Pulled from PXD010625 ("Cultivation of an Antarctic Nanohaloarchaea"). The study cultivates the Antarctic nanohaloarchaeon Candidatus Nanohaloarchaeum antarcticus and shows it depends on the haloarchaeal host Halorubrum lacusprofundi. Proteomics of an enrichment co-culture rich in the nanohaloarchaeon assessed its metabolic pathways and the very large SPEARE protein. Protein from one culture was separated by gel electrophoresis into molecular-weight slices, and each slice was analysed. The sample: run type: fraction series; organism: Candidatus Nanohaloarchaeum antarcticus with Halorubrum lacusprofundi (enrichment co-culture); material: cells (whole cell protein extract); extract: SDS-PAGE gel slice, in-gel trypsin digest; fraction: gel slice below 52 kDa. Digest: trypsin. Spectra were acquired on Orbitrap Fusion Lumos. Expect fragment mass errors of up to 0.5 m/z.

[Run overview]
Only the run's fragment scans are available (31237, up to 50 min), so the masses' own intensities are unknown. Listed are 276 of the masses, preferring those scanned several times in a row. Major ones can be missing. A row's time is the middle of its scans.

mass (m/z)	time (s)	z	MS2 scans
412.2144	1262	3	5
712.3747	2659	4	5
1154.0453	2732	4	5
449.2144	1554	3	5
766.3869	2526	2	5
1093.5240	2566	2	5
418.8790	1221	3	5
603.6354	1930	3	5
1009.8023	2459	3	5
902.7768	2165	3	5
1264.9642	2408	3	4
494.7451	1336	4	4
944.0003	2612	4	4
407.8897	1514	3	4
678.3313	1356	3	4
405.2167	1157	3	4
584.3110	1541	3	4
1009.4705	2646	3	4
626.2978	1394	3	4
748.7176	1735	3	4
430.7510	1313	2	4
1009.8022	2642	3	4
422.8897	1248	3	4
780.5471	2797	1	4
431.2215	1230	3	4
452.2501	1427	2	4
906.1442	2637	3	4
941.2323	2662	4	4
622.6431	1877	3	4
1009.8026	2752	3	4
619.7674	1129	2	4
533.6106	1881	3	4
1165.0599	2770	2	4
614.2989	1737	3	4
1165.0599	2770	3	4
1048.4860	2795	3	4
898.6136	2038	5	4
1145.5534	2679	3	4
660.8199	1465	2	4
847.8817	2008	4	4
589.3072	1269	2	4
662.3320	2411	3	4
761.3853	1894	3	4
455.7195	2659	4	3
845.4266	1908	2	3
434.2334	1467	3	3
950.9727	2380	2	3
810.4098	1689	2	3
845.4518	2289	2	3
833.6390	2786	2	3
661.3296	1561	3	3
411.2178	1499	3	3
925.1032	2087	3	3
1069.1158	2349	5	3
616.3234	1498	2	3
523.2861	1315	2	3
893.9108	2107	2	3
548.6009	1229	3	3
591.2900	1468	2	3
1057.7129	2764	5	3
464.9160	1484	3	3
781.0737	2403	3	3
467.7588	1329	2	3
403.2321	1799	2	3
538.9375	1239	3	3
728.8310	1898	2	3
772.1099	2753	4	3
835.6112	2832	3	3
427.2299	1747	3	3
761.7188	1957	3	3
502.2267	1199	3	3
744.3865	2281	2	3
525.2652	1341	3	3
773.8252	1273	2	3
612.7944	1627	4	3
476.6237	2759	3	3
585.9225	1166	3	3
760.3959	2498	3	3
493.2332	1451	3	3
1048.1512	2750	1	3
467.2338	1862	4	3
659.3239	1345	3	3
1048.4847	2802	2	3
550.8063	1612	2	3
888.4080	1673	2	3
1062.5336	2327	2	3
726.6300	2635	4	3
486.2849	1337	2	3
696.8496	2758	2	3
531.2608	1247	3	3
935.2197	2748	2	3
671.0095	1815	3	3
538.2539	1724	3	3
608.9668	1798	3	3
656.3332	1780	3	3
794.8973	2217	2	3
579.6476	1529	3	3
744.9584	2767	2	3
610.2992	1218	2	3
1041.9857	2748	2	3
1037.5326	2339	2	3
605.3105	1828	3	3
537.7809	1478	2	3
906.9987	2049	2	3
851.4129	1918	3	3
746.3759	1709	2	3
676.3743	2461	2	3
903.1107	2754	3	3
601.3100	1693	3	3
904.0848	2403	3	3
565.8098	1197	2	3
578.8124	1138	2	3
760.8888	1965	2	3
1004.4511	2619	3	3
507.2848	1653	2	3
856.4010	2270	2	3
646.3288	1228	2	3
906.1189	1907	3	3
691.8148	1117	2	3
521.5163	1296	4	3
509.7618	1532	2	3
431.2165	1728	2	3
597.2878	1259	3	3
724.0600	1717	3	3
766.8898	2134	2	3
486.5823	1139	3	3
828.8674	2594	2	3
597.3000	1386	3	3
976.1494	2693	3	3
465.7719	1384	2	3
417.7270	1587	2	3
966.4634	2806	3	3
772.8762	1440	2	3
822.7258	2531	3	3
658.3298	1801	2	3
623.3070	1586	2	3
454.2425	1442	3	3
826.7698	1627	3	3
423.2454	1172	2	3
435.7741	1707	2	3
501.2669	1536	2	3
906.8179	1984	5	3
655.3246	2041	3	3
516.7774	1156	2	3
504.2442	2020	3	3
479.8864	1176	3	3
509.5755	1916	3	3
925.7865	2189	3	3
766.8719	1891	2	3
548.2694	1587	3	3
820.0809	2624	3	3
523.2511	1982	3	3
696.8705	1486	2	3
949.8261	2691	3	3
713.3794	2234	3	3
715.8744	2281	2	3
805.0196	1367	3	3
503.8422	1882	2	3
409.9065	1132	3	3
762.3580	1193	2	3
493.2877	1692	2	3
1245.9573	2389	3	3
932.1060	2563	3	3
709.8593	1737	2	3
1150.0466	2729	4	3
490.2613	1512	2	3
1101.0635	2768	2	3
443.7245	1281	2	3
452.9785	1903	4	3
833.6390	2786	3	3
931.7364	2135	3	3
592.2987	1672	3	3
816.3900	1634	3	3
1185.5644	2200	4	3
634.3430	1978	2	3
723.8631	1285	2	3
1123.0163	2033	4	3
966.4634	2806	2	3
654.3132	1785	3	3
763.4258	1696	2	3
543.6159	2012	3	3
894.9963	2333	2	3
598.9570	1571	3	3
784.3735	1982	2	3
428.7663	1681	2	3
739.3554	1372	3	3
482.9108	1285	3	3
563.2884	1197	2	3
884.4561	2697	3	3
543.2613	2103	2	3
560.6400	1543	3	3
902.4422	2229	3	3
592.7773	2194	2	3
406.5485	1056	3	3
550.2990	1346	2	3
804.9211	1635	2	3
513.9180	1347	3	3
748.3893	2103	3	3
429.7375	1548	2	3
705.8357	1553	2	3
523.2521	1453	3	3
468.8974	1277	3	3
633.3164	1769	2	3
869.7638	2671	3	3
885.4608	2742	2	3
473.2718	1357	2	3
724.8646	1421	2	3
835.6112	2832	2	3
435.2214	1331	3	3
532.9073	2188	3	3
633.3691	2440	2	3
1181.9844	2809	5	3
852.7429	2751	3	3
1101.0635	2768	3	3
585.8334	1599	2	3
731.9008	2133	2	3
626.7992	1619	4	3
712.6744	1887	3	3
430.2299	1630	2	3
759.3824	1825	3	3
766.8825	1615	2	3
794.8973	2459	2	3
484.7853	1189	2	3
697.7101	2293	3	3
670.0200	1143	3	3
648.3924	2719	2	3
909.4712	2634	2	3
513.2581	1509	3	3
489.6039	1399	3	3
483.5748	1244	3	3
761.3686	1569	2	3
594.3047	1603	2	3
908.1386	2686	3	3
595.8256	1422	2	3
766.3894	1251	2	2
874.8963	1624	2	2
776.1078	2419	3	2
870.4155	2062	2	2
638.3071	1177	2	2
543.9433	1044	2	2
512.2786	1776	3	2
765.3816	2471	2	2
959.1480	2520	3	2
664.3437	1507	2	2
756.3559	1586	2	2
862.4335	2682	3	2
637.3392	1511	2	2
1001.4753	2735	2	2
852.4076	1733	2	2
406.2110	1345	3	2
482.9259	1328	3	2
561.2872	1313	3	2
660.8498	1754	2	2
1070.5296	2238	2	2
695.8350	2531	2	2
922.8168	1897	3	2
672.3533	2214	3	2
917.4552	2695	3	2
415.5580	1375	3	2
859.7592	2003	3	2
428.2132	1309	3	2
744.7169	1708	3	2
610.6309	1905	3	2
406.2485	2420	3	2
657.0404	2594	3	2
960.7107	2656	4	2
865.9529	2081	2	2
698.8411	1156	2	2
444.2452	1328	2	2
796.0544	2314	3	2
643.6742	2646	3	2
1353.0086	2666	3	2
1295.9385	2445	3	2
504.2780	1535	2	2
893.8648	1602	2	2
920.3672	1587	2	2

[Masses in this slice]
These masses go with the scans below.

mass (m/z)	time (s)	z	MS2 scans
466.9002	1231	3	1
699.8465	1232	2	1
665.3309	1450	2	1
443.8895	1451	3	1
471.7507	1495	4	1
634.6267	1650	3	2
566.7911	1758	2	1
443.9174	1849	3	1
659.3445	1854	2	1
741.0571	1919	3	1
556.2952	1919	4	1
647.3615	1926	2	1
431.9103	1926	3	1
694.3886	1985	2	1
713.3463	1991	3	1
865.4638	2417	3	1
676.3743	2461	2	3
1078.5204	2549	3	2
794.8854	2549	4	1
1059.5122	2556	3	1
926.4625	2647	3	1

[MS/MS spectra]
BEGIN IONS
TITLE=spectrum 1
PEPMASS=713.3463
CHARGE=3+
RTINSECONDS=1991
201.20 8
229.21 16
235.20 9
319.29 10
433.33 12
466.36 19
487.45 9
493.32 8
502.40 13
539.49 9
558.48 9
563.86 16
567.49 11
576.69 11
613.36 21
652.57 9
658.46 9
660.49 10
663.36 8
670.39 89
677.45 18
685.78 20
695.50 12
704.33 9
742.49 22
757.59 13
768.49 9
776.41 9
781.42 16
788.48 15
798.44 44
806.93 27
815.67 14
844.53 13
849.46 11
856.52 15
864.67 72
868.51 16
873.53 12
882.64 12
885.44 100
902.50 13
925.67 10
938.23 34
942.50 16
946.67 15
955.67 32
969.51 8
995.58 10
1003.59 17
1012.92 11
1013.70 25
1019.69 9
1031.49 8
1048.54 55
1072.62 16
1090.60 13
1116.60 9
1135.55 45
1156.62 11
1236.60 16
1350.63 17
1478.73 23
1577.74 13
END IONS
What each peak is:
m/z 319.29: y3 +GSR
m/z 466.36: y4 +F
m/z 613.36: y5 +F
m/z 670.39: y6 +G
m/z 798.44: y7 +Q
m/z 885.44: y8 +S
m/z 1048.54: y9 +Y
m/z 1135.55: y10 +S
m/z 1236.60: y11 +T
m/z 1350.63: y12 +N
m/z 1478.73: y13 +Q
m/z 1577.74: y14 +V
m/z 955.67: y17^2 +FGK
m/z 1012.92: y18^2 +D
m/z 229.21: b2 +ID
m/z 433.33: b4 +FG
m/z 660.49: b6 +KV
m/z 788.48: b7 +Q
m/z 902.50: b8 +N
m/z 1003.59: b9 +T
m/z 502.40: b9^2
m/z 1090.60: b10 +S
m/z 781.42: y7-NH3
m/z 1031.49: y9-NH3
m/z 844.53: y15-H2O^2
m/z 946.67: y17-H2O^2
m/z 493.32: b9-H2O^2
m/z 1072.62: b10-H2O
m/z 201.20: a2
What it could be:
#1 IDFGKVQNTSYSQGFFGSR: 99%

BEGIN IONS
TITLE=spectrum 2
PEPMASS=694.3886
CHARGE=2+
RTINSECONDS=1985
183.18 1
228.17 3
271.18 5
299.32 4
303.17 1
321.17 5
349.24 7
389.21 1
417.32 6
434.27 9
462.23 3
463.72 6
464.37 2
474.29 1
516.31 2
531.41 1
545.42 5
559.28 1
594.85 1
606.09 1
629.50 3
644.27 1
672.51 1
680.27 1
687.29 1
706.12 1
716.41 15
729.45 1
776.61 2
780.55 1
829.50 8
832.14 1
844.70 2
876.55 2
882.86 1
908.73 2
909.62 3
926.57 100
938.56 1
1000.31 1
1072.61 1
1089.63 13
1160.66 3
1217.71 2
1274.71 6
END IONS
What each peak is:
m/z 303.17: y2 +QR
m/z 417.32: y3 +N
m/z 516.31: y4 +V
m/z 629.50: y5 +L
m/z 716.41: y6 +S
m/z 829.50: y7 +I
m/z 926.57: y8 +P
m/z 463.72: y8^2
m/z 1089.63: y9 +Y
m/z 545.42: y9^2
m/z 1160.66: y10 +A
m/z 1274.71: y12 +GG
m/z 228.17: b3 +IGG
m/z 299.32: b4 +A
m/z 462.23: b5 +Y
m/z 559.28: b6 +P
m/z 909.62: y8-NH3
m/z 271.18: a4
m/z 434.27: a5
What it could be:
#1 IGGAYPISLVNQR: 99%

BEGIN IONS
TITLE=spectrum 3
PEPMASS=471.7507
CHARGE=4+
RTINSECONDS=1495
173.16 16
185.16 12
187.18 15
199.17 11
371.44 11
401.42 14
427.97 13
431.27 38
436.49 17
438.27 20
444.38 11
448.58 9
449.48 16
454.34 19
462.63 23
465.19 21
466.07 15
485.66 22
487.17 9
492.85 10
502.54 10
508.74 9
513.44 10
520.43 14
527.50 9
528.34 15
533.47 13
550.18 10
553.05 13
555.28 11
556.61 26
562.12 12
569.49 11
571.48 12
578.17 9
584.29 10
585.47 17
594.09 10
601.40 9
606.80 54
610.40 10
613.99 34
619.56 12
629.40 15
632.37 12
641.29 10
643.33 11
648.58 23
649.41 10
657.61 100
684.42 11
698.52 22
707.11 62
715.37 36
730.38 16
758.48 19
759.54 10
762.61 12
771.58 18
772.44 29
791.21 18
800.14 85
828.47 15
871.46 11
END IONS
What each peak is:
m/z 431.27: y4
m/z 513.44: y9^2
m/z 613.99: y11^2 +NS
m/z 657.61: y12^2 +S
m/z 707.11: y13^2 +V
m/z 771.58: y14^2 +E
m/z 800.14: y15^2 +G
m/z 173.16: b2 +AT
m/z 772.44: b8
m/z 606.80: b12^2
m/z 571.48: b6 or y16^3
What it could be:
#1 ATLGEVSNSEHSLKQVGK: 99%

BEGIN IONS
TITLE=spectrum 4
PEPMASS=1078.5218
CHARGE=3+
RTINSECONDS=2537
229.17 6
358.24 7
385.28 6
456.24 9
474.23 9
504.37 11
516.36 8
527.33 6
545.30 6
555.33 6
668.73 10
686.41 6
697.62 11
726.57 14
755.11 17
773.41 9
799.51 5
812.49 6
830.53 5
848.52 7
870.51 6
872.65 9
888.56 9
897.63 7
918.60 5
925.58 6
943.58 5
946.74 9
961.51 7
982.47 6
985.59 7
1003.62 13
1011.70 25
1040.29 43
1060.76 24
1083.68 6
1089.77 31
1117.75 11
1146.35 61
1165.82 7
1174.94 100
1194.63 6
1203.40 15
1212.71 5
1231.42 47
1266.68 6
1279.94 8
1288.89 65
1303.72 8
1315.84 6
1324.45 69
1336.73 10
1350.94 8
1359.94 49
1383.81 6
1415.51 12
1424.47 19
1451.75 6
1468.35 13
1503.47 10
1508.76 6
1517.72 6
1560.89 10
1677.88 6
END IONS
What each peak is: none made
What it could be: none found

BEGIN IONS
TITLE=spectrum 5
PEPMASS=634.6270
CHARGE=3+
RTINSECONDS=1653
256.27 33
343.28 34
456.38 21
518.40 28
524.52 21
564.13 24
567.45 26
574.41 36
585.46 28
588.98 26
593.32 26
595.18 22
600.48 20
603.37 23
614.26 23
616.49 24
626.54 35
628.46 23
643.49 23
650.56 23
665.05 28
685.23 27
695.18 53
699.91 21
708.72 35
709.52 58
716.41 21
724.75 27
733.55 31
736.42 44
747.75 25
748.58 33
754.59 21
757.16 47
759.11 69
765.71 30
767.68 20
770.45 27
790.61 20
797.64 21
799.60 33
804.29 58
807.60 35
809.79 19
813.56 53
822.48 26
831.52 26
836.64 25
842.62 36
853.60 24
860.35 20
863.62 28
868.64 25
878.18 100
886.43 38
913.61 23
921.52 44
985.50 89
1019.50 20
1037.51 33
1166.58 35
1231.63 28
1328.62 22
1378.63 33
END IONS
What each peak is:
m/z 574.41: y5
m/z 1166.58: y10
m/z 1378.63: y12 +PD
m/z 842.62: y15^2 +APH
m/z 736.42: b7
m/z 1328.62: b12
m/z 665.05: b12^2
m/z 757.16: b14^2 +PS
m/z 813.56: b15^2 +L
m/z 603.37: b6-H2O
m/z 593.32: a6
m/z 878.18: y16^2 or b16^2
What it could be:
#1 FAAPHPDPQETHPSLEE: 90%

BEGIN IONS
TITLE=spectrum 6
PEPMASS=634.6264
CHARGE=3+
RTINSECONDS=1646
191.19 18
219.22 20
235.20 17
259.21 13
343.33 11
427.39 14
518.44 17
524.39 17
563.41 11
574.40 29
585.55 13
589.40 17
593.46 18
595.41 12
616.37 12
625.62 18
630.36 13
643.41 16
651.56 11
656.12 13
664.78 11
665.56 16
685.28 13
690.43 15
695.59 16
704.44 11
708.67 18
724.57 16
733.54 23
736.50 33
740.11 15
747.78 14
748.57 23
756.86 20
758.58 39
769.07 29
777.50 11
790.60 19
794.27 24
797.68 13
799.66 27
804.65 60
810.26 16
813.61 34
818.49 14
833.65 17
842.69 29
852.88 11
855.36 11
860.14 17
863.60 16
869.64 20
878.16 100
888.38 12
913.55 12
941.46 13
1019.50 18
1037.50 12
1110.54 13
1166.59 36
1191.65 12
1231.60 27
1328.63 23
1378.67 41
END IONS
Same precursor as scan 5 and at about the same time. Recurring here: scan 5's b12, b12^2, b14^2, b15^2, y5, y10, y12 and y15^2.
What each peak is:
m/z 574.40: y5
m/z 941.46: y8 +ETH
m/z 1166.59: y10 +PQ
m/z 1378.67: y12 +PD
m/z 758.58: y13^2 +H
m/z 842.69: y15^2 +AP
m/z 219.22: b2 +FA
m/z 524.39: b5 +APH
m/z 736.50: b7 +PD
m/z 1191.65: b11
m/z 1328.63: b12 +H
m/z 664.78: b12^2
m/z 756.86: b14^2 +PS
m/z 813.61: b15^2 +L
m/z 259.21: y2-H2O
m/z 656.12: b12-H2O^2
m/z 704.44: b13-H2O^2
m/z 804.65: b15-H2O^2
m/z 191.19: a2
m/z 878.16: y16^2 or b16^2
What it could be:
#1 FAAPHPDPQETHPSLEE: 99%

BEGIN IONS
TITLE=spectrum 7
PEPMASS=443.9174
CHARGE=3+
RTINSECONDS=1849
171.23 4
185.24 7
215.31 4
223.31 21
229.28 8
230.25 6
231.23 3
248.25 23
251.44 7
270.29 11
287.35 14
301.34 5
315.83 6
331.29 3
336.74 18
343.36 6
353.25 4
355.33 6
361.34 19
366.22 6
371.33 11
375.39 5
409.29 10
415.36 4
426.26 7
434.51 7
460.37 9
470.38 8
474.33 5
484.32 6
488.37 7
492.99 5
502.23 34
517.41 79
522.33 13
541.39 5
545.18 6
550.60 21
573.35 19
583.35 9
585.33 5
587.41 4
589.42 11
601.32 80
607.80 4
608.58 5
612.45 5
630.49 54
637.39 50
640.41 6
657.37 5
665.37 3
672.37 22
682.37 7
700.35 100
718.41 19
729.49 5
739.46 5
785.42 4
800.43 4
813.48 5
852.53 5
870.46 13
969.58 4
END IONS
What each peak is:
m/z 248.25: y2 +TK
m/z 361.34: y3 +I
m/z 460.37: y4 +V
m/z 517.41: y5 +G
m/z 630.49: y6 +I
m/z 315.83: y6^2
m/z 729.49: y7 +V
m/z 492.99: y9^2 +RV
m/z 550.60: y10^2 +D
m/z 502.23: b4
m/z 601.32: b5 +V
m/z 700.35: b6 +V
m/z 813.48: b7 +I
m/z 870.46: b8 +G
m/z 969.58: b9 +V
m/z 343.36: y3-H2O
m/z 612.45: y6-H2O
m/z 682.37: b6-H2O
m/z 573.35: a5
m/z 583.35: b11-H2O^2 or b5-H2O
What it could be:
#1 DDDRVVIGVITK: 99%

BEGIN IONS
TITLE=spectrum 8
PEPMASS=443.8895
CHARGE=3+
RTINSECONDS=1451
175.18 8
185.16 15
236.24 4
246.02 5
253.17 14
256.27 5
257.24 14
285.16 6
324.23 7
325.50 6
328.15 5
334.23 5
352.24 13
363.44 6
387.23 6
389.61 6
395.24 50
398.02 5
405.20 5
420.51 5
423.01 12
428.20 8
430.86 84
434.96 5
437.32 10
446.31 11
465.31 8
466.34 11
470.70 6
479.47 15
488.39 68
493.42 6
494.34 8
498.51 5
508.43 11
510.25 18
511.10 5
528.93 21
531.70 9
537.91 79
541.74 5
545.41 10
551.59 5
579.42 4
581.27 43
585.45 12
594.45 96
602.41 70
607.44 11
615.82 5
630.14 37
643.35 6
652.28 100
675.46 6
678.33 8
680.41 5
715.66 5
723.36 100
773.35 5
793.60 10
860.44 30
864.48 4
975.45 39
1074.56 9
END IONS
What each peak is:
m/z 175.18: y1 +R
m/z 395.24: y3 +GY
m/z 510.25: y4 +D
m/z 581.27: y5 +A
m/z 652.28: y6 +A
m/z 723.36: y7 +A
m/z 860.44: y8 +H
m/z 430.86: y8^2
m/z 975.45: y9 +D
m/z 488.39: y9^2
m/z 1074.56: y10 +V
m/z 537.91: y10^2
m/z 594.45: y11^2 +L
m/z 630.14: y12^2 +A
m/z 256.27: b3 +AAL
m/z 607.44: b6 +VDH
m/z 678.33: b7 +A
m/z 479.47: y9-H2O^2
m/z 528.93: y10-H2O^2
m/z 585.45: y11-H2O^2
m/z 511.10: y4 iso1
What it could be:
#1 AALVDHAAADGYR: 99%

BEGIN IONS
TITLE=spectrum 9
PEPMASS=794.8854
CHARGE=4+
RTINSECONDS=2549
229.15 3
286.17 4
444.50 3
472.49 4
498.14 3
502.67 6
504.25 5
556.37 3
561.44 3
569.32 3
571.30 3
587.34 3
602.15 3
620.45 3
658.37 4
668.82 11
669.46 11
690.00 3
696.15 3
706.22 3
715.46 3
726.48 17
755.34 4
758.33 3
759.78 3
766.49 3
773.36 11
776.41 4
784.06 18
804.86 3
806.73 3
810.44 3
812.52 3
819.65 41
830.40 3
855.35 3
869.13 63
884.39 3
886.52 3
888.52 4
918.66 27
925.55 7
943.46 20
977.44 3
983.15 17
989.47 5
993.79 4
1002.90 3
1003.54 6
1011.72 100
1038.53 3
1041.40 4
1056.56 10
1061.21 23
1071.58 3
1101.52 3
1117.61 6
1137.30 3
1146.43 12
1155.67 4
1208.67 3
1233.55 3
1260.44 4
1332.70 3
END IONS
What each peak is:
m/z 504.25: y4
m/z 888.52: y7 +RID
m/z 1003.54: y8 +D
m/z 726.48: y12^2
m/z 784.06: y13^2 +D
m/z 819.65: y14^2 +A
m/z 869.13: y15^2 +V
m/z 918.66: y16^2 +V
m/z 983.15: y17^2 +E
m/z 1011.72: y18^2 +G
m/z 1061.21: y19^2 +V
m/z 1117.61: y20^2 +L
m/z 1146.43: y21^2 +G
m/z 229.15: b2 +ID
m/z 587.34: b6
m/z 658.37: b7 +A
m/z 773.36: b8 +D
m/z 886.52: b9 +I
m/z 943.46: b10 +G
m/z 1056.56: b11 +L
m/z 1155.67: b12 +V
m/z 1101.52: y9-NH3
m/z 569.32: b6-H2O
m/z 755.34: b8-H2O
m/z 1038.53: b11-H2O
m/z 668.82: y11^2 or y18-H2O^3
What it could be:
#1 IDASEAADIGLVGEVVADDAFDDRIDELSR: 99%

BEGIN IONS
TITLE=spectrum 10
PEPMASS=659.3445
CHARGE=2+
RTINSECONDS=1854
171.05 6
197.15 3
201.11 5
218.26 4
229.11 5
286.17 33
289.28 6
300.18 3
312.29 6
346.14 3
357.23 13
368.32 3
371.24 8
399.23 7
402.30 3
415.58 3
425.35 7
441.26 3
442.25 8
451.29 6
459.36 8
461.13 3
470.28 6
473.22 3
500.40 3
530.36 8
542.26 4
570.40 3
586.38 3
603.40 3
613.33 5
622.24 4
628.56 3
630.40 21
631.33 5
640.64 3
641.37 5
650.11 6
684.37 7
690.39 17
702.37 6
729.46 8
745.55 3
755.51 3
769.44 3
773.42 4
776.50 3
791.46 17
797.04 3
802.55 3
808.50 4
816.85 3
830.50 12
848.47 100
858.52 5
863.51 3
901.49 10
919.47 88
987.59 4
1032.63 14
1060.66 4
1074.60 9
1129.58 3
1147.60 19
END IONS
What each peak is:
m/z 218.26: y2 +AK
m/z 289.28: y3 +A
m/z 402.30: y4 +L
m/z 459.36: y5 +G
m/z 530.36: y6 +A
m/z 690.39: y7 +C[Carbamidomethyl]
m/z 791.46: y8 +T
m/z 848.47: y9 +G
m/z 919.47: y10 +A
m/z 1032.63: y11 +L
m/z 1147.60: y12 +D
m/z 171.05: b2 +GL
m/z 286.17: b3 +D
m/z 399.23: b4 +L
m/z 470.28: b5 +A
m/z 201.11: y2-NH3
m/z 441.26: y5-H2O
m/z 773.42: y8-H2O
m/z 830.50: y9-H2O
m/z 901.49: y10-H2O
m/z 1129.58: y12-H2O
m/z 371.24: a4
What it could be:
#1 GLDLAGTC[Carbamidomethyl]AGLAAK: 99%

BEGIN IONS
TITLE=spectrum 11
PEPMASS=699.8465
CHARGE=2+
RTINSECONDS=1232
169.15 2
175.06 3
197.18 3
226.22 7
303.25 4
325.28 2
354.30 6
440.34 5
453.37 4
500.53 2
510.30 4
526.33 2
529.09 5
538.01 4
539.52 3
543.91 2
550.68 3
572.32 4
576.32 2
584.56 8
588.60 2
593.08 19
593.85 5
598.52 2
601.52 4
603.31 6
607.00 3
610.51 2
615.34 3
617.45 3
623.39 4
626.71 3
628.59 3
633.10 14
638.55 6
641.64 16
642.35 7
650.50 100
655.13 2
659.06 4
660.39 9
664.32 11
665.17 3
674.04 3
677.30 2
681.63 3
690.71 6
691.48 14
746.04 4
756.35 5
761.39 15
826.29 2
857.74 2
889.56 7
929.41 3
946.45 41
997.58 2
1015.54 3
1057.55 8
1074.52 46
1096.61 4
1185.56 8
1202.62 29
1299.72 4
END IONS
What each peak is:
m/z 175.06: y1 +R
m/z 303.25: y2 +Q
m/z 440.34: y3 +H
m/z 603.31: y4 +Y
m/z 660.39: y5 +G
m/z 761.39: y6 +T
m/z 889.56: y7 +Q
m/z 946.45: y8 +G
m/z 1074.52: y9 +Q
m/z 538.01: y9^2
m/z 1202.62: y10 +Q
m/z 1299.72: y11 +P
m/z 650.50: y11^2
m/z 197.18: b2 +VP
m/z 325.28: b3 +Q
m/z 453.37: b4 +Q
m/z 510.30: b5 +G
m/z 1096.61: b10
m/z 642.35: y5-H2O
m/z 929.41: y8-NH3
m/z 1057.55: y9-NH3
m/z 1185.56: y10-NH3
m/z 593.08: y10-H2O^2
m/z 641.64: y11-H2O^2
m/z 169.15: a2
What it could be:
#1 VPQQGQTGYHQR: 99%

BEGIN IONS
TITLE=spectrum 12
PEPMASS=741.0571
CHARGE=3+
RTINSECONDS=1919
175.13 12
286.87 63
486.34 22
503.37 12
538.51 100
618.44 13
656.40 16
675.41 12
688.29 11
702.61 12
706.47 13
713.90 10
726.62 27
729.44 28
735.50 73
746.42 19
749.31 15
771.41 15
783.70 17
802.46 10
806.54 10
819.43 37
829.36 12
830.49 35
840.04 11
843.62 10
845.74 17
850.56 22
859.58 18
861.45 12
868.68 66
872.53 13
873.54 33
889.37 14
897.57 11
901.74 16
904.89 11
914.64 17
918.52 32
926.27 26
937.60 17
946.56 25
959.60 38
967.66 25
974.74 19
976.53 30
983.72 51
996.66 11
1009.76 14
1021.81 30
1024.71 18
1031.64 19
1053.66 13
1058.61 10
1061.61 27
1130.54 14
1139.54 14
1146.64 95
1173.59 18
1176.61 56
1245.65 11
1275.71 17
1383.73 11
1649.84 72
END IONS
What each peak is:
m/z 175.13: y1 +R
m/z 286.87: y4^2 +QRI
m/z 976.53: y8
m/z 538.51: y9^2 +V
m/z 783.70: y13^2
m/z 840.04: y14^2 +L
m/z 868.68: y15^2 +G
m/z 926.27: y16^2 +D
m/z 983.72: y17^2 +D
m/z 1061.61: y18^2 +R
m/z 486.34: b4
m/z 656.40: b6 +GL
m/z 819.43: b7 +Y
m/z 918.52: b8 +V
m/z 1031.64: b9 +L
m/z 1146.64: b10 +D
m/z 1245.65: b11 +V
m/z 1649.84: b15
m/z 967.66: b17^2 +QR
m/z 771.41: y6-NH3
m/z 872.53: y7-NH3
m/z 1058.61: y9-NH3
m/z 1173.59: y10-NH3
m/z 859.58: y15-H2O^2
m/z 974.74: y17-H2O^2
m/z 802.46: b7-NH3
m/z 889.37: b16^2 or y7
m/z 735.50: precursor-H2O^3
What it could be:
#1 VRDDGLYVLDVSTTDQRIR: 99%

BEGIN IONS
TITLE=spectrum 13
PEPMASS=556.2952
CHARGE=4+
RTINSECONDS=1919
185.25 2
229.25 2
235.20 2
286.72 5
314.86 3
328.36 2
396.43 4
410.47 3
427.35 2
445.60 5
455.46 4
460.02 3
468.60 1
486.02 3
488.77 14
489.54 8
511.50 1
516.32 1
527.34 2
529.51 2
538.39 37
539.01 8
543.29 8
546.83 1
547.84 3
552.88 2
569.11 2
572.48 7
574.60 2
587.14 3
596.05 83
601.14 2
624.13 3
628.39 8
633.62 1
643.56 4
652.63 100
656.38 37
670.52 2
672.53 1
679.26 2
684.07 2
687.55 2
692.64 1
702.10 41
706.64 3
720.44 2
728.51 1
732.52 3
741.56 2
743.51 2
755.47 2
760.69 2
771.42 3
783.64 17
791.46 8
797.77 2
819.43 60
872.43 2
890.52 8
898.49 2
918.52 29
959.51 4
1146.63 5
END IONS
What each peak is:
m/z 572.48: y4
m/z 286.72: y4^2
m/z 488.77: y8^2
m/z 538.39: y9^2 +V
m/z 596.05: y10^2 +D
m/z 652.63: y11^2 +L
m/z 702.10: y12^2 +V
m/z 783.64: y13^2 +Y
m/z 543.29: b5
m/z 656.38: b6 +L
m/z 819.43: b7 +Y
m/z 410.47: b7^2
m/z 918.52: b8 +V
m/z 460.02: b8^2
m/z 1146.63: b10 +LD
m/z 771.42: y6-NH3
m/z 959.51: y8-NH3
m/z 529.51: y9-H2O^2
m/z 643.56: y11-H2O^2
m/z 628.39: a6
m/z 791.46: a7
m/z 890.52: a8
What it could be:
#1 VRDDGLYVLDVSTTDQRIR at M+1: 99%

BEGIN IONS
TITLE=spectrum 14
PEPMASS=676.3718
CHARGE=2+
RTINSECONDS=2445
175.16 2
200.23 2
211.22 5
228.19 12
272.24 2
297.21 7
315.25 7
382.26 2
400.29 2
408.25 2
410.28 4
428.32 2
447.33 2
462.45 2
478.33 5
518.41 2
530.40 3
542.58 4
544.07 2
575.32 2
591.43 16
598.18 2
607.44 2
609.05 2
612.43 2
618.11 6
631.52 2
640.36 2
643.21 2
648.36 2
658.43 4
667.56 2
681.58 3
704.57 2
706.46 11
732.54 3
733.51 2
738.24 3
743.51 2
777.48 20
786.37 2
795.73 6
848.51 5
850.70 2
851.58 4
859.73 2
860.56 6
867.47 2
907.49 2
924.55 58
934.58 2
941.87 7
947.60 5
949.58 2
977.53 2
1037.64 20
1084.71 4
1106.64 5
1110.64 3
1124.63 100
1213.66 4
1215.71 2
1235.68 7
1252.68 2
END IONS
What each peak is:
m/z 175.16: y1 +R
m/z 478.33: y4 +GFV
m/z 591.43: y5 +L
m/z 706.46: y6 +D
m/z 777.48: y7 +A
m/z 924.55: y8 +F
m/z 1037.64: y9 +I
m/z 1124.63: y10 +S
m/z 228.19: b2 +VQ
m/z 315.25: b3 +S
m/z 428.32: b4 +I
m/z 575.32: b5 +F
m/z 907.49: y8-NH3
m/z 1106.64: y10-H2O
m/z 1235.68: y11-NH3
m/z 211.22: b2-NH3
m/z 297.21: b3-H2O
m/z 410.28: b4-H2O
m/z 200.23: a2
m/z 667.56: precursor-H2O^2
What it could be:
#1 VQSIFADLGFVR: 99%

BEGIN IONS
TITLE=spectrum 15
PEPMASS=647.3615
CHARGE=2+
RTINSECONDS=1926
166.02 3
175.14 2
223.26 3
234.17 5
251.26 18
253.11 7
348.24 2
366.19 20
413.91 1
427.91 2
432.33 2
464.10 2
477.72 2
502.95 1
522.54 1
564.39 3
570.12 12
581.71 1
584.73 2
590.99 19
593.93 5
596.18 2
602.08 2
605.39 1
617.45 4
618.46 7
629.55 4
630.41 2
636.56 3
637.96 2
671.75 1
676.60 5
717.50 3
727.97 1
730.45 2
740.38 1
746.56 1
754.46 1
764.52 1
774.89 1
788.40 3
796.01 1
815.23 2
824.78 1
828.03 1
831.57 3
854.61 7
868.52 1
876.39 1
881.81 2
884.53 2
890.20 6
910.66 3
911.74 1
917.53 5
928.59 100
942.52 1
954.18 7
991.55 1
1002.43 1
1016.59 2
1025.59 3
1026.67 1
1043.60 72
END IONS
What each peak is:
m/z 175.14: y1 +R
m/z 617.45: y5
m/z 831.57: y7 +TL
m/z 928.59: y8 +P
m/z 1043.60: y9 +D
m/z 590.99: y10^2 +H
m/z 251.26: b2 +LH
m/z 366.19: b3 +D
m/z 564.39: b5 +PT
m/z 910.66: y8-H2O
m/z 1025.59: y9-H2O
m/z 234.17: b2-NH3
m/z 223.26: a2
m/z 911.74: y8-H2O iso1
What it could be:
#1 LHDPTLSLLER: 99%

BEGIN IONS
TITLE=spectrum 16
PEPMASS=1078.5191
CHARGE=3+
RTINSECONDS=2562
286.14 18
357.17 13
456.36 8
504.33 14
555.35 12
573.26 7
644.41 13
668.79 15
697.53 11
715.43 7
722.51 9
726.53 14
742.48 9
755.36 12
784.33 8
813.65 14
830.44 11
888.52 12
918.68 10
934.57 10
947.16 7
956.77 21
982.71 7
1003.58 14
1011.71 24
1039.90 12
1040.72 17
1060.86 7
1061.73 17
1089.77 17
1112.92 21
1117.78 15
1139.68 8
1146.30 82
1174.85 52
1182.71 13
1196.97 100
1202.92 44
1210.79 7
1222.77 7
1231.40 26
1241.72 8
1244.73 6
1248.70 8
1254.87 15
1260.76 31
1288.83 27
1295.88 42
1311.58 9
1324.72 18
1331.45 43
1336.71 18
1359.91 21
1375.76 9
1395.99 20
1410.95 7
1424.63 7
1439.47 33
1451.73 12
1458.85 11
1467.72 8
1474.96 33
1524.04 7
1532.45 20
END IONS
Against scan 9, this peptide measures about 57.02 Da heavier. Shared peaks include that scan's y8, y12^2, y13^2, y16^2, y18^2, y19^2, y20^2 and y21^2. Moved by the same mass: scan 9's b2 to 286.14, b6 to 644.41, b8 to 830.44.
What each peak is:
m/z 504.33: y4
m/z 888.52: y7 +RID
m/z 1003.58: y8 +D
m/z 1336.71: y11 +AFD
m/z 1451.73: y12 +D
m/z 726.53: y12^2
m/z 784.33: y13^2 +D
m/z 918.68: y16^2 +VVA
m/z 1011.71: y18^2 +GE
m/z 1060.86: y19^2 +V
m/z 1117.78: y20^2 +L
m/z 1146.30: y21^2 +G
m/z 1202.92: y22^2 +I
m/z 1295.88: y24^2 +AD
m/z 1331.45: y25^2 +A
m/z 1395.99: y26^2 +E
m/z 1439.47: y27^2 +S
m/z 1474.96: y28^2 +A
m/z 286.14: b2 +ID[Carbamidomethyl]
m/z 357.17: b3 +A
m/z 573.26: b5 +SE
m/z 644.41: b6 +A
m/z 830.44: b8 +AD
m/z 555.35: b5-H2O
m/z 1241.72: a13
m/z 668.79: y11^2 or y18-H2O^3
What it could be:
#1 ID[Carbamidomethyl]ASEAADIGLVGEVVADDAFDDRIDELSR: 55%
#2 [Carbamidomethyl]-IDASEAADIGLVGEVVADDAFDDRIDELSR: 30%
Too few site-determining ions to place the modification firmly.

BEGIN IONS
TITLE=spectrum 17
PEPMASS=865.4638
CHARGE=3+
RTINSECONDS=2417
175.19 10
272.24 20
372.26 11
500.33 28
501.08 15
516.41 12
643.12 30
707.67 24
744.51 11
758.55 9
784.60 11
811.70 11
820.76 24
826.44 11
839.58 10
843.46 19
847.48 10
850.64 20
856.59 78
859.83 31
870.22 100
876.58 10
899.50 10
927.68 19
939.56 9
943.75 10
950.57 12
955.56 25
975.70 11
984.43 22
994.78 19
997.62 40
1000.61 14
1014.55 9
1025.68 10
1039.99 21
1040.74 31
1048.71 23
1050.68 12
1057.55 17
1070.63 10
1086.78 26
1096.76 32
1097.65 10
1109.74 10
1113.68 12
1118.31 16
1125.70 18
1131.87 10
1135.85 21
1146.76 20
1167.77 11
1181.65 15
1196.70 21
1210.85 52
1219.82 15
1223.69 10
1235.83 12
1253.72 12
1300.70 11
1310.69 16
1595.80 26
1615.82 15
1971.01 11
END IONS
What each peak is:
m/z 175.19: y1 +R
m/z 516.41: y4 +LVE
m/z 744.51: y6 +VE
m/z 843.46: y7 +V
m/z 500.33: y8^2 +R
m/z 643.12: y11^2 +AVD
m/z 707.67: y12^2 +E
m/z 820.76: y14^2 +PE
m/z 870.22: y15^2 +V
m/z 927.68: y16^2 +D
m/z 984.43: y17^2 +L
m/z 1048.71: y18^2 +E
m/z 784.60: y20^3 +VR
m/z 856.59: b8
m/z 955.56: b9 +V
m/z 1181.65: b11 +PE
m/z 1310.69: b12 +E
m/z 1595.80: b15 +AVD
m/z 876.58: b16^2 +R
m/z 975.70: b18^2 +VV
m/z 1096.76: b20^2 +EL
m/z 1210.85: b22^2 +VE
m/z 826.44: y7-NH3
m/z 1196.70: y10-NH3
m/z 839.58: b8-NH3
m/z 859.83: precursor-H2O^3
What it could be:
#1 AATVRELDVPEEAVDRVVELVER: 99%

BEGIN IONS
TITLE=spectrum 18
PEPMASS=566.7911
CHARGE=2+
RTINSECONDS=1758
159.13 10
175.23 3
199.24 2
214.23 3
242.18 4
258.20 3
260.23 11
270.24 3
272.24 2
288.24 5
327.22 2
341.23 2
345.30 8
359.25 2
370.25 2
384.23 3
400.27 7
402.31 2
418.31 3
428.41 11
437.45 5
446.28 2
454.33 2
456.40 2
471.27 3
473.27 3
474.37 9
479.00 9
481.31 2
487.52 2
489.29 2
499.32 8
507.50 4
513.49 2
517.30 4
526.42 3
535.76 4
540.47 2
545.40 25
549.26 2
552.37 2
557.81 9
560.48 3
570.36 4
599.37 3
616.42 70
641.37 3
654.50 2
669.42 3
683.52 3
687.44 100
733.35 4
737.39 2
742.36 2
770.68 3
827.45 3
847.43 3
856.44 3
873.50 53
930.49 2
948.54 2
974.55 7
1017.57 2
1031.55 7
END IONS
What each peak is:
m/z 175.23: y1 +R
m/z 288.24: y2 +L
m/z 345.30: y3 +G
m/z 474.37: y4 +E
m/z 545.40: y5 +A
m/z 616.42: y6 +A
m/z 687.44: y7 +A
m/z 873.50: y8 +W
m/z 437.45: y8^2
m/z 974.55: y9 +T
m/z 1031.55: y10 +G
m/z 260.23: b3 +TGT
m/z 446.28: b4 +W
m/z 517.30: b5 +A
m/z 270.24: y2-H2O
m/z 327.22: y3-H2O
m/z 456.40: y4-H2O
m/z 599.37: y6-NH3
m/z 669.42: y7-H2O
m/z 856.44: y8-NH3
m/z 479.00: y9-H2O^2
m/z 242.18: b3-H2O
m/z 499.32: b5-H2O
m/z 570.36: b6-H2O
m/z 641.37: b7-H2O
m/z 827.45: b9-H2O
m/z 418.31: a4
m/z 489.29: a5
m/z 930.49: a10
m/z 428.41: y8-H2O^2 or b4-H2O
m/z 557.81: precursor-H2O^2
What it could be:
#1 TGTWAAAEGLR: 99%

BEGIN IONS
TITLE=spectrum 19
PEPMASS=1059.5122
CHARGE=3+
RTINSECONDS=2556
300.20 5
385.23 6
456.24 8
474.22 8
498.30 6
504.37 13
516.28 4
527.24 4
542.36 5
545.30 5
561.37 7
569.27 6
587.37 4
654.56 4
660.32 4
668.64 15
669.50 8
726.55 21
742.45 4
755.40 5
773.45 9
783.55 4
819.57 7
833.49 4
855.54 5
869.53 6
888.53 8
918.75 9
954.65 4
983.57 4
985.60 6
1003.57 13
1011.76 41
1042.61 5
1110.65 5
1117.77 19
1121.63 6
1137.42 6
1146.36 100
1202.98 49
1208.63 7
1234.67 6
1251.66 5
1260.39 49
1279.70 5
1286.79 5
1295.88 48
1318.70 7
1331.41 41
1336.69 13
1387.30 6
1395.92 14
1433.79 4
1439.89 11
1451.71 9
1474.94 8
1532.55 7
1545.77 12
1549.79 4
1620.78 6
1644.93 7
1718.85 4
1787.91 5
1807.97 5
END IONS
The same neutral mass as scan 9, in a different charge state and at about the same time. Recurring here: that scan's y7, y8, y12^2, y14^2, y16^2, y18^2, y20^2 and y21^2.
What each peak is:
m/z 504.37: y4
m/z 888.53: y7 +RID
m/z 1003.57: y8 +D
m/z 1336.69: y11 +AFD
m/z 1451.71: y12 +D
m/z 726.55: y12^2
m/z 819.57: y14^2 +AD
m/z 918.75: y16^2 +VV
m/z 1011.76: y18^2 +GE
m/z 1117.77: y20^2 +LV
m/z 1146.36: y21^2 +G
m/z 1202.98: y22^2 +I
m/z 1260.39: y23^2 +D
m/z 1295.88: y24^2 +A
m/z 1331.41: y25^2 +A
m/z 1395.92: y26^2 +E
m/z 1474.94: y28^2 +AS
m/z 1532.55: y29^2 +D
m/z 300.20: b3 +IDA
m/z 516.28: b5 +SE
m/z 587.37: b6 +A
m/z 773.45: b8 +AD
m/z 1279.70: b25^2
m/z 985.60: y8-H2O
m/z 1318.70: y11-H2O
m/z 1433.79: y12-H2O
m/z 1549.79: y13-NH3
m/z 1620.78: y14-NH3
m/z 1718.85: y15-H2O
m/z 1286.79: y24-H2O^2
m/z 498.30: b5-H2O
m/z 569.27: b6-H2O
m/z 755.40: b8-H2O
m/z 668.64: y18-H2O^3 or y11^2
What it could be:
#1 IDASEAADIGLVGEVVADDAFDDRIDELSR: 99%

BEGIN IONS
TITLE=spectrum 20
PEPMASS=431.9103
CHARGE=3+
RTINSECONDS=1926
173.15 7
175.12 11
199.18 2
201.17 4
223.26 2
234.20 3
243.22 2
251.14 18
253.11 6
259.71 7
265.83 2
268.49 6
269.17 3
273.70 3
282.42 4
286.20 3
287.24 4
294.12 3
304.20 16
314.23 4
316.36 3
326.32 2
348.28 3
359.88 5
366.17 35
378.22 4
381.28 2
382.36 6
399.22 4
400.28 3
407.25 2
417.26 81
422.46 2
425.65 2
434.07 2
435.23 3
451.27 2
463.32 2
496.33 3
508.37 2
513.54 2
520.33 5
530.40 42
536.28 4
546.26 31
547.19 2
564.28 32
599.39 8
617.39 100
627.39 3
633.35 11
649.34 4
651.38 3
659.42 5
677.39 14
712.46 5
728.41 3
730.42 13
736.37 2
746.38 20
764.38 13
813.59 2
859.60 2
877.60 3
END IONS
Same neutral mass as scan 15, in a different charge state and at about the same time. Recurring here: that scan's b2, b3, b5, y1 and y5.
What each peak is:
m/z 175.12: y1 +R
m/z 304.20: y2 +E
m/z 417.26: y3 +L
m/z 530.40: y4 +L
m/z 617.39: y5 +S
m/z 730.42: y6 +L
m/z 251.14: b2 +LH
m/z 366.17: b3 +D
m/z 463.32: b4 +P
m/z 564.28: b5 +T
m/z 677.39: b6 +L
m/z 764.38: b7 +S
m/z 877.60: b8 +L
m/z 286.20: y2-H2O
m/z 399.22: y3-H2O
m/z 546.26: b5-H2O
m/z 746.38: b7-H2O
m/z 547.19: b5-H2O iso1
What it could be:
#1 LHDPTLSLLER: 99%

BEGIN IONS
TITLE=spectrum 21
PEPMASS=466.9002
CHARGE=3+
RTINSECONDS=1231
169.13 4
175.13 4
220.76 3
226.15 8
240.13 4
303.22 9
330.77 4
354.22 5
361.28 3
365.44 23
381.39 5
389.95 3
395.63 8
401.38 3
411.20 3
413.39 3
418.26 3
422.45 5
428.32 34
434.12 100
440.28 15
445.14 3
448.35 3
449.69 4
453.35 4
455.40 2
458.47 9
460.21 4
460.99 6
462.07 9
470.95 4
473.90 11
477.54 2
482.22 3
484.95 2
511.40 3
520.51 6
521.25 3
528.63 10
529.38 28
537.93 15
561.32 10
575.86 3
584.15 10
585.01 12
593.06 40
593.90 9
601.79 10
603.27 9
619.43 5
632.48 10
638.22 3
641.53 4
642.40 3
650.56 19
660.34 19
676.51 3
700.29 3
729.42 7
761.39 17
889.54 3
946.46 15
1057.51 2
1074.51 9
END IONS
The same neutral mass as scan 11, at another charge and at about the same time. Recurring here: that scan's y4, y5, y6, y7, y8, y9, y9^2 and y11^2.
What each peak is:
m/z 175.13: y1 +R
m/z 303.22: y2 +Q
m/z 440.28: y3 +H
m/z 220.76: y3^2
m/z 603.27: y4 +Y
m/z 660.34: y5 +G
m/z 330.77: y5^2
m/z 761.39: y6 +T
m/z 381.39: y6^2
m/z 889.54: y7 +Q
m/z 445.14: y7^2
m/z 946.46: y8 +G
m/z 473.90: y8^2
m/z 1074.51: y9 +Q
m/z 537.93: y9^2
m/z 601.79: y10^2 +Q
m/z 650.56: y11^2 +P
m/z 434.12: y11^3
m/z 453.35: b4
m/z 1057.51: y9-NH3
m/z 593.06: y10-H2O^2
m/z 361.28: b7-H2O^2
m/z 169.13: a2
What it could be:
#1 VPQQGQTGYHQR: 99%

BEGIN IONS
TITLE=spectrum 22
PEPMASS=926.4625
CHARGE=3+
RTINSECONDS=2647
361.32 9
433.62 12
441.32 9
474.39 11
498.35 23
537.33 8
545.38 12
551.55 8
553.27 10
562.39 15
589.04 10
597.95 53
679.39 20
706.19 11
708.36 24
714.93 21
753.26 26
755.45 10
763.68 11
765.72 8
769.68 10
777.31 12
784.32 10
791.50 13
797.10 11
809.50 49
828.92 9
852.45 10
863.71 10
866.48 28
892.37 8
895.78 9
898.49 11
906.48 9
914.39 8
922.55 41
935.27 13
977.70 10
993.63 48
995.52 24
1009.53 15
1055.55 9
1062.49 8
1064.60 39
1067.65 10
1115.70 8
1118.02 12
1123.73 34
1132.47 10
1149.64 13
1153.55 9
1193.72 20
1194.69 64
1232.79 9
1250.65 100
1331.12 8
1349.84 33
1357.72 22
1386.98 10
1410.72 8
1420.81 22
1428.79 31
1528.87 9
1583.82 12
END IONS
What each peak is:
m/z 361.32: y3 +EGR
m/z 474.39: y4 +L
m/z 545.38: y5 +A
m/z 708.36: y6 +Y
m/z 922.55: y8 +VN[Deamidated]
m/z 993.63: y9 +A
m/z 1064.60: y10 +A
m/z 1193.72: y11 +E
m/z 1250.65: y12 +G
m/z 1349.84: y13 +V
m/z 1420.81: y14 +A
m/z 1583.82: y15 +Y
m/z 537.33: b5
m/z 866.48: b8 +TDL
m/z 995.52: b9 +E
m/z 498.35: b9^2
m/z 1123.73: b10 +Q
m/z 562.39: b10^2
m/z 1194.69: b11 +A
m/z 597.95: b11^2
m/z 1357.72: b12 +Y
m/z 679.39: b12^2
m/z 1428.79: b13 +A
m/z 714.93: b13^2
m/z 1410.72: b13-H2O
m/z 755.45: b14-H2O^2
What it could be:
#1 HIASQTDLEQAYAVGEAAVN[Deamidated]YALEGR: 90%

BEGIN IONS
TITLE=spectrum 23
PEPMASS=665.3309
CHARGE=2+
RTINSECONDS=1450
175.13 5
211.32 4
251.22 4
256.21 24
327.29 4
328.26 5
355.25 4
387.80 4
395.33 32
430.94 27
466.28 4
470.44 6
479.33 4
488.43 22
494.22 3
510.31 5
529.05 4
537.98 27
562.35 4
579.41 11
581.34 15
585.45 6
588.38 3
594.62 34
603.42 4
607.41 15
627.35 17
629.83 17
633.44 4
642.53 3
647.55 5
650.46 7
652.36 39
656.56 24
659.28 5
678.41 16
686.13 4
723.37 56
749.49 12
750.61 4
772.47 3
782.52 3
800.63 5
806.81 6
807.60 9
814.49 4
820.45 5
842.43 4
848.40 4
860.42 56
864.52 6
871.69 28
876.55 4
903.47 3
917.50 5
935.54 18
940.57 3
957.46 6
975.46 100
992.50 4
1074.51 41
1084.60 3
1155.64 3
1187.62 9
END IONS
The same neutral mass as scan 8, at another charge and at about the same time. Shared peaks include that scan's y8, y8^2, y9, y9^2, y10, y10^2, y11^2 and y12^2.
What each peak is:
m/z 175.13: y1 +R
m/z 395.33: y3 +GY
m/z 510.31: y4 +D
m/z 581.34: y5 +A
m/z 652.36: y6 +A
m/z 723.37: y7 +A
m/z 860.42: y8 +H
m/z 430.94: y8^2
m/z 975.46: y9 +D
m/z 488.43: y9^2
m/z 1074.51: y10 +V
m/z 537.98: y10^2
m/z 1187.62: y11 +L
m/z 594.62: y11^2
m/z 629.83: y12^2 +A
m/z 256.21: b3 +AAL
m/z 355.25: b4 +V
m/z 470.44: b5 +D
m/z 607.41: b6 +H
m/z 678.41: b7 +A
m/z 749.49: b8 +A
m/z 820.45: b9 +A
m/z 935.54: b10 +D
m/z 992.50: b11 +G
m/z 1155.64: b12 +Y
m/z 842.43: y8-H2O
m/z 957.46: y9-H2O
m/z 917.50: b10-H2O
m/z 327.29: a4
m/z 579.41: a6
m/z 650.46: a7
m/z 656.56: precursor-H2O^2
m/z 750.61: b8 iso1
What it could be:
#1 AALVDHAAADGYR: 99%

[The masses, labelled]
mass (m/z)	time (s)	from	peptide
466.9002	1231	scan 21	VPQQGQTGYHQR
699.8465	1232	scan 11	VPQQGQTGYHQR
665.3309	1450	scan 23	AALVDHAAADGYR
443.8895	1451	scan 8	AALVDHAAADGYR
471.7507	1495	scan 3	ATLGEVSNSEHSLKQVGK
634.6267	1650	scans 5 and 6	FAAPHPDPQETHPSLEE
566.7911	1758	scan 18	TGTWAAAEGLR
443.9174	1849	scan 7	DDDRVVIGVITK
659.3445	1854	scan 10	GLDLAGTC[Carbamidomethyl]AGLAAK
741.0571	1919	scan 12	VRDDGLYVLDVSTTDQRIR
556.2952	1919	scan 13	VRDDGLYVLDVSTTDQRIR at M+1
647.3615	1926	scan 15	LHDPTLSLLER
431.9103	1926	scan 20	LHDPTLSLLER
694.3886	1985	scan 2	IGGAYPISLVNQR
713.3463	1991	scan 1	IDFGKVQNTSYSQGFFGSR
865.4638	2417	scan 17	AATVRELDVPEEAVDRVVELVER
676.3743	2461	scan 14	VQSIFADLGFVR
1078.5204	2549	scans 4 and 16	ID[Carbamidomethyl]ASEAADIGLVGEVVADDAFDDRIDELSR (site uncertain)
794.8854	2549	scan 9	IDASEAADIGLVGEVVADDAFDDRIDELSR
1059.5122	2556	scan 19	IDASEAADIGLVGEVVADDAFDDRIDELSR
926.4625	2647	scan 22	HIASQTDLEQAYAVGEAAVN[Deamidated]YALEGR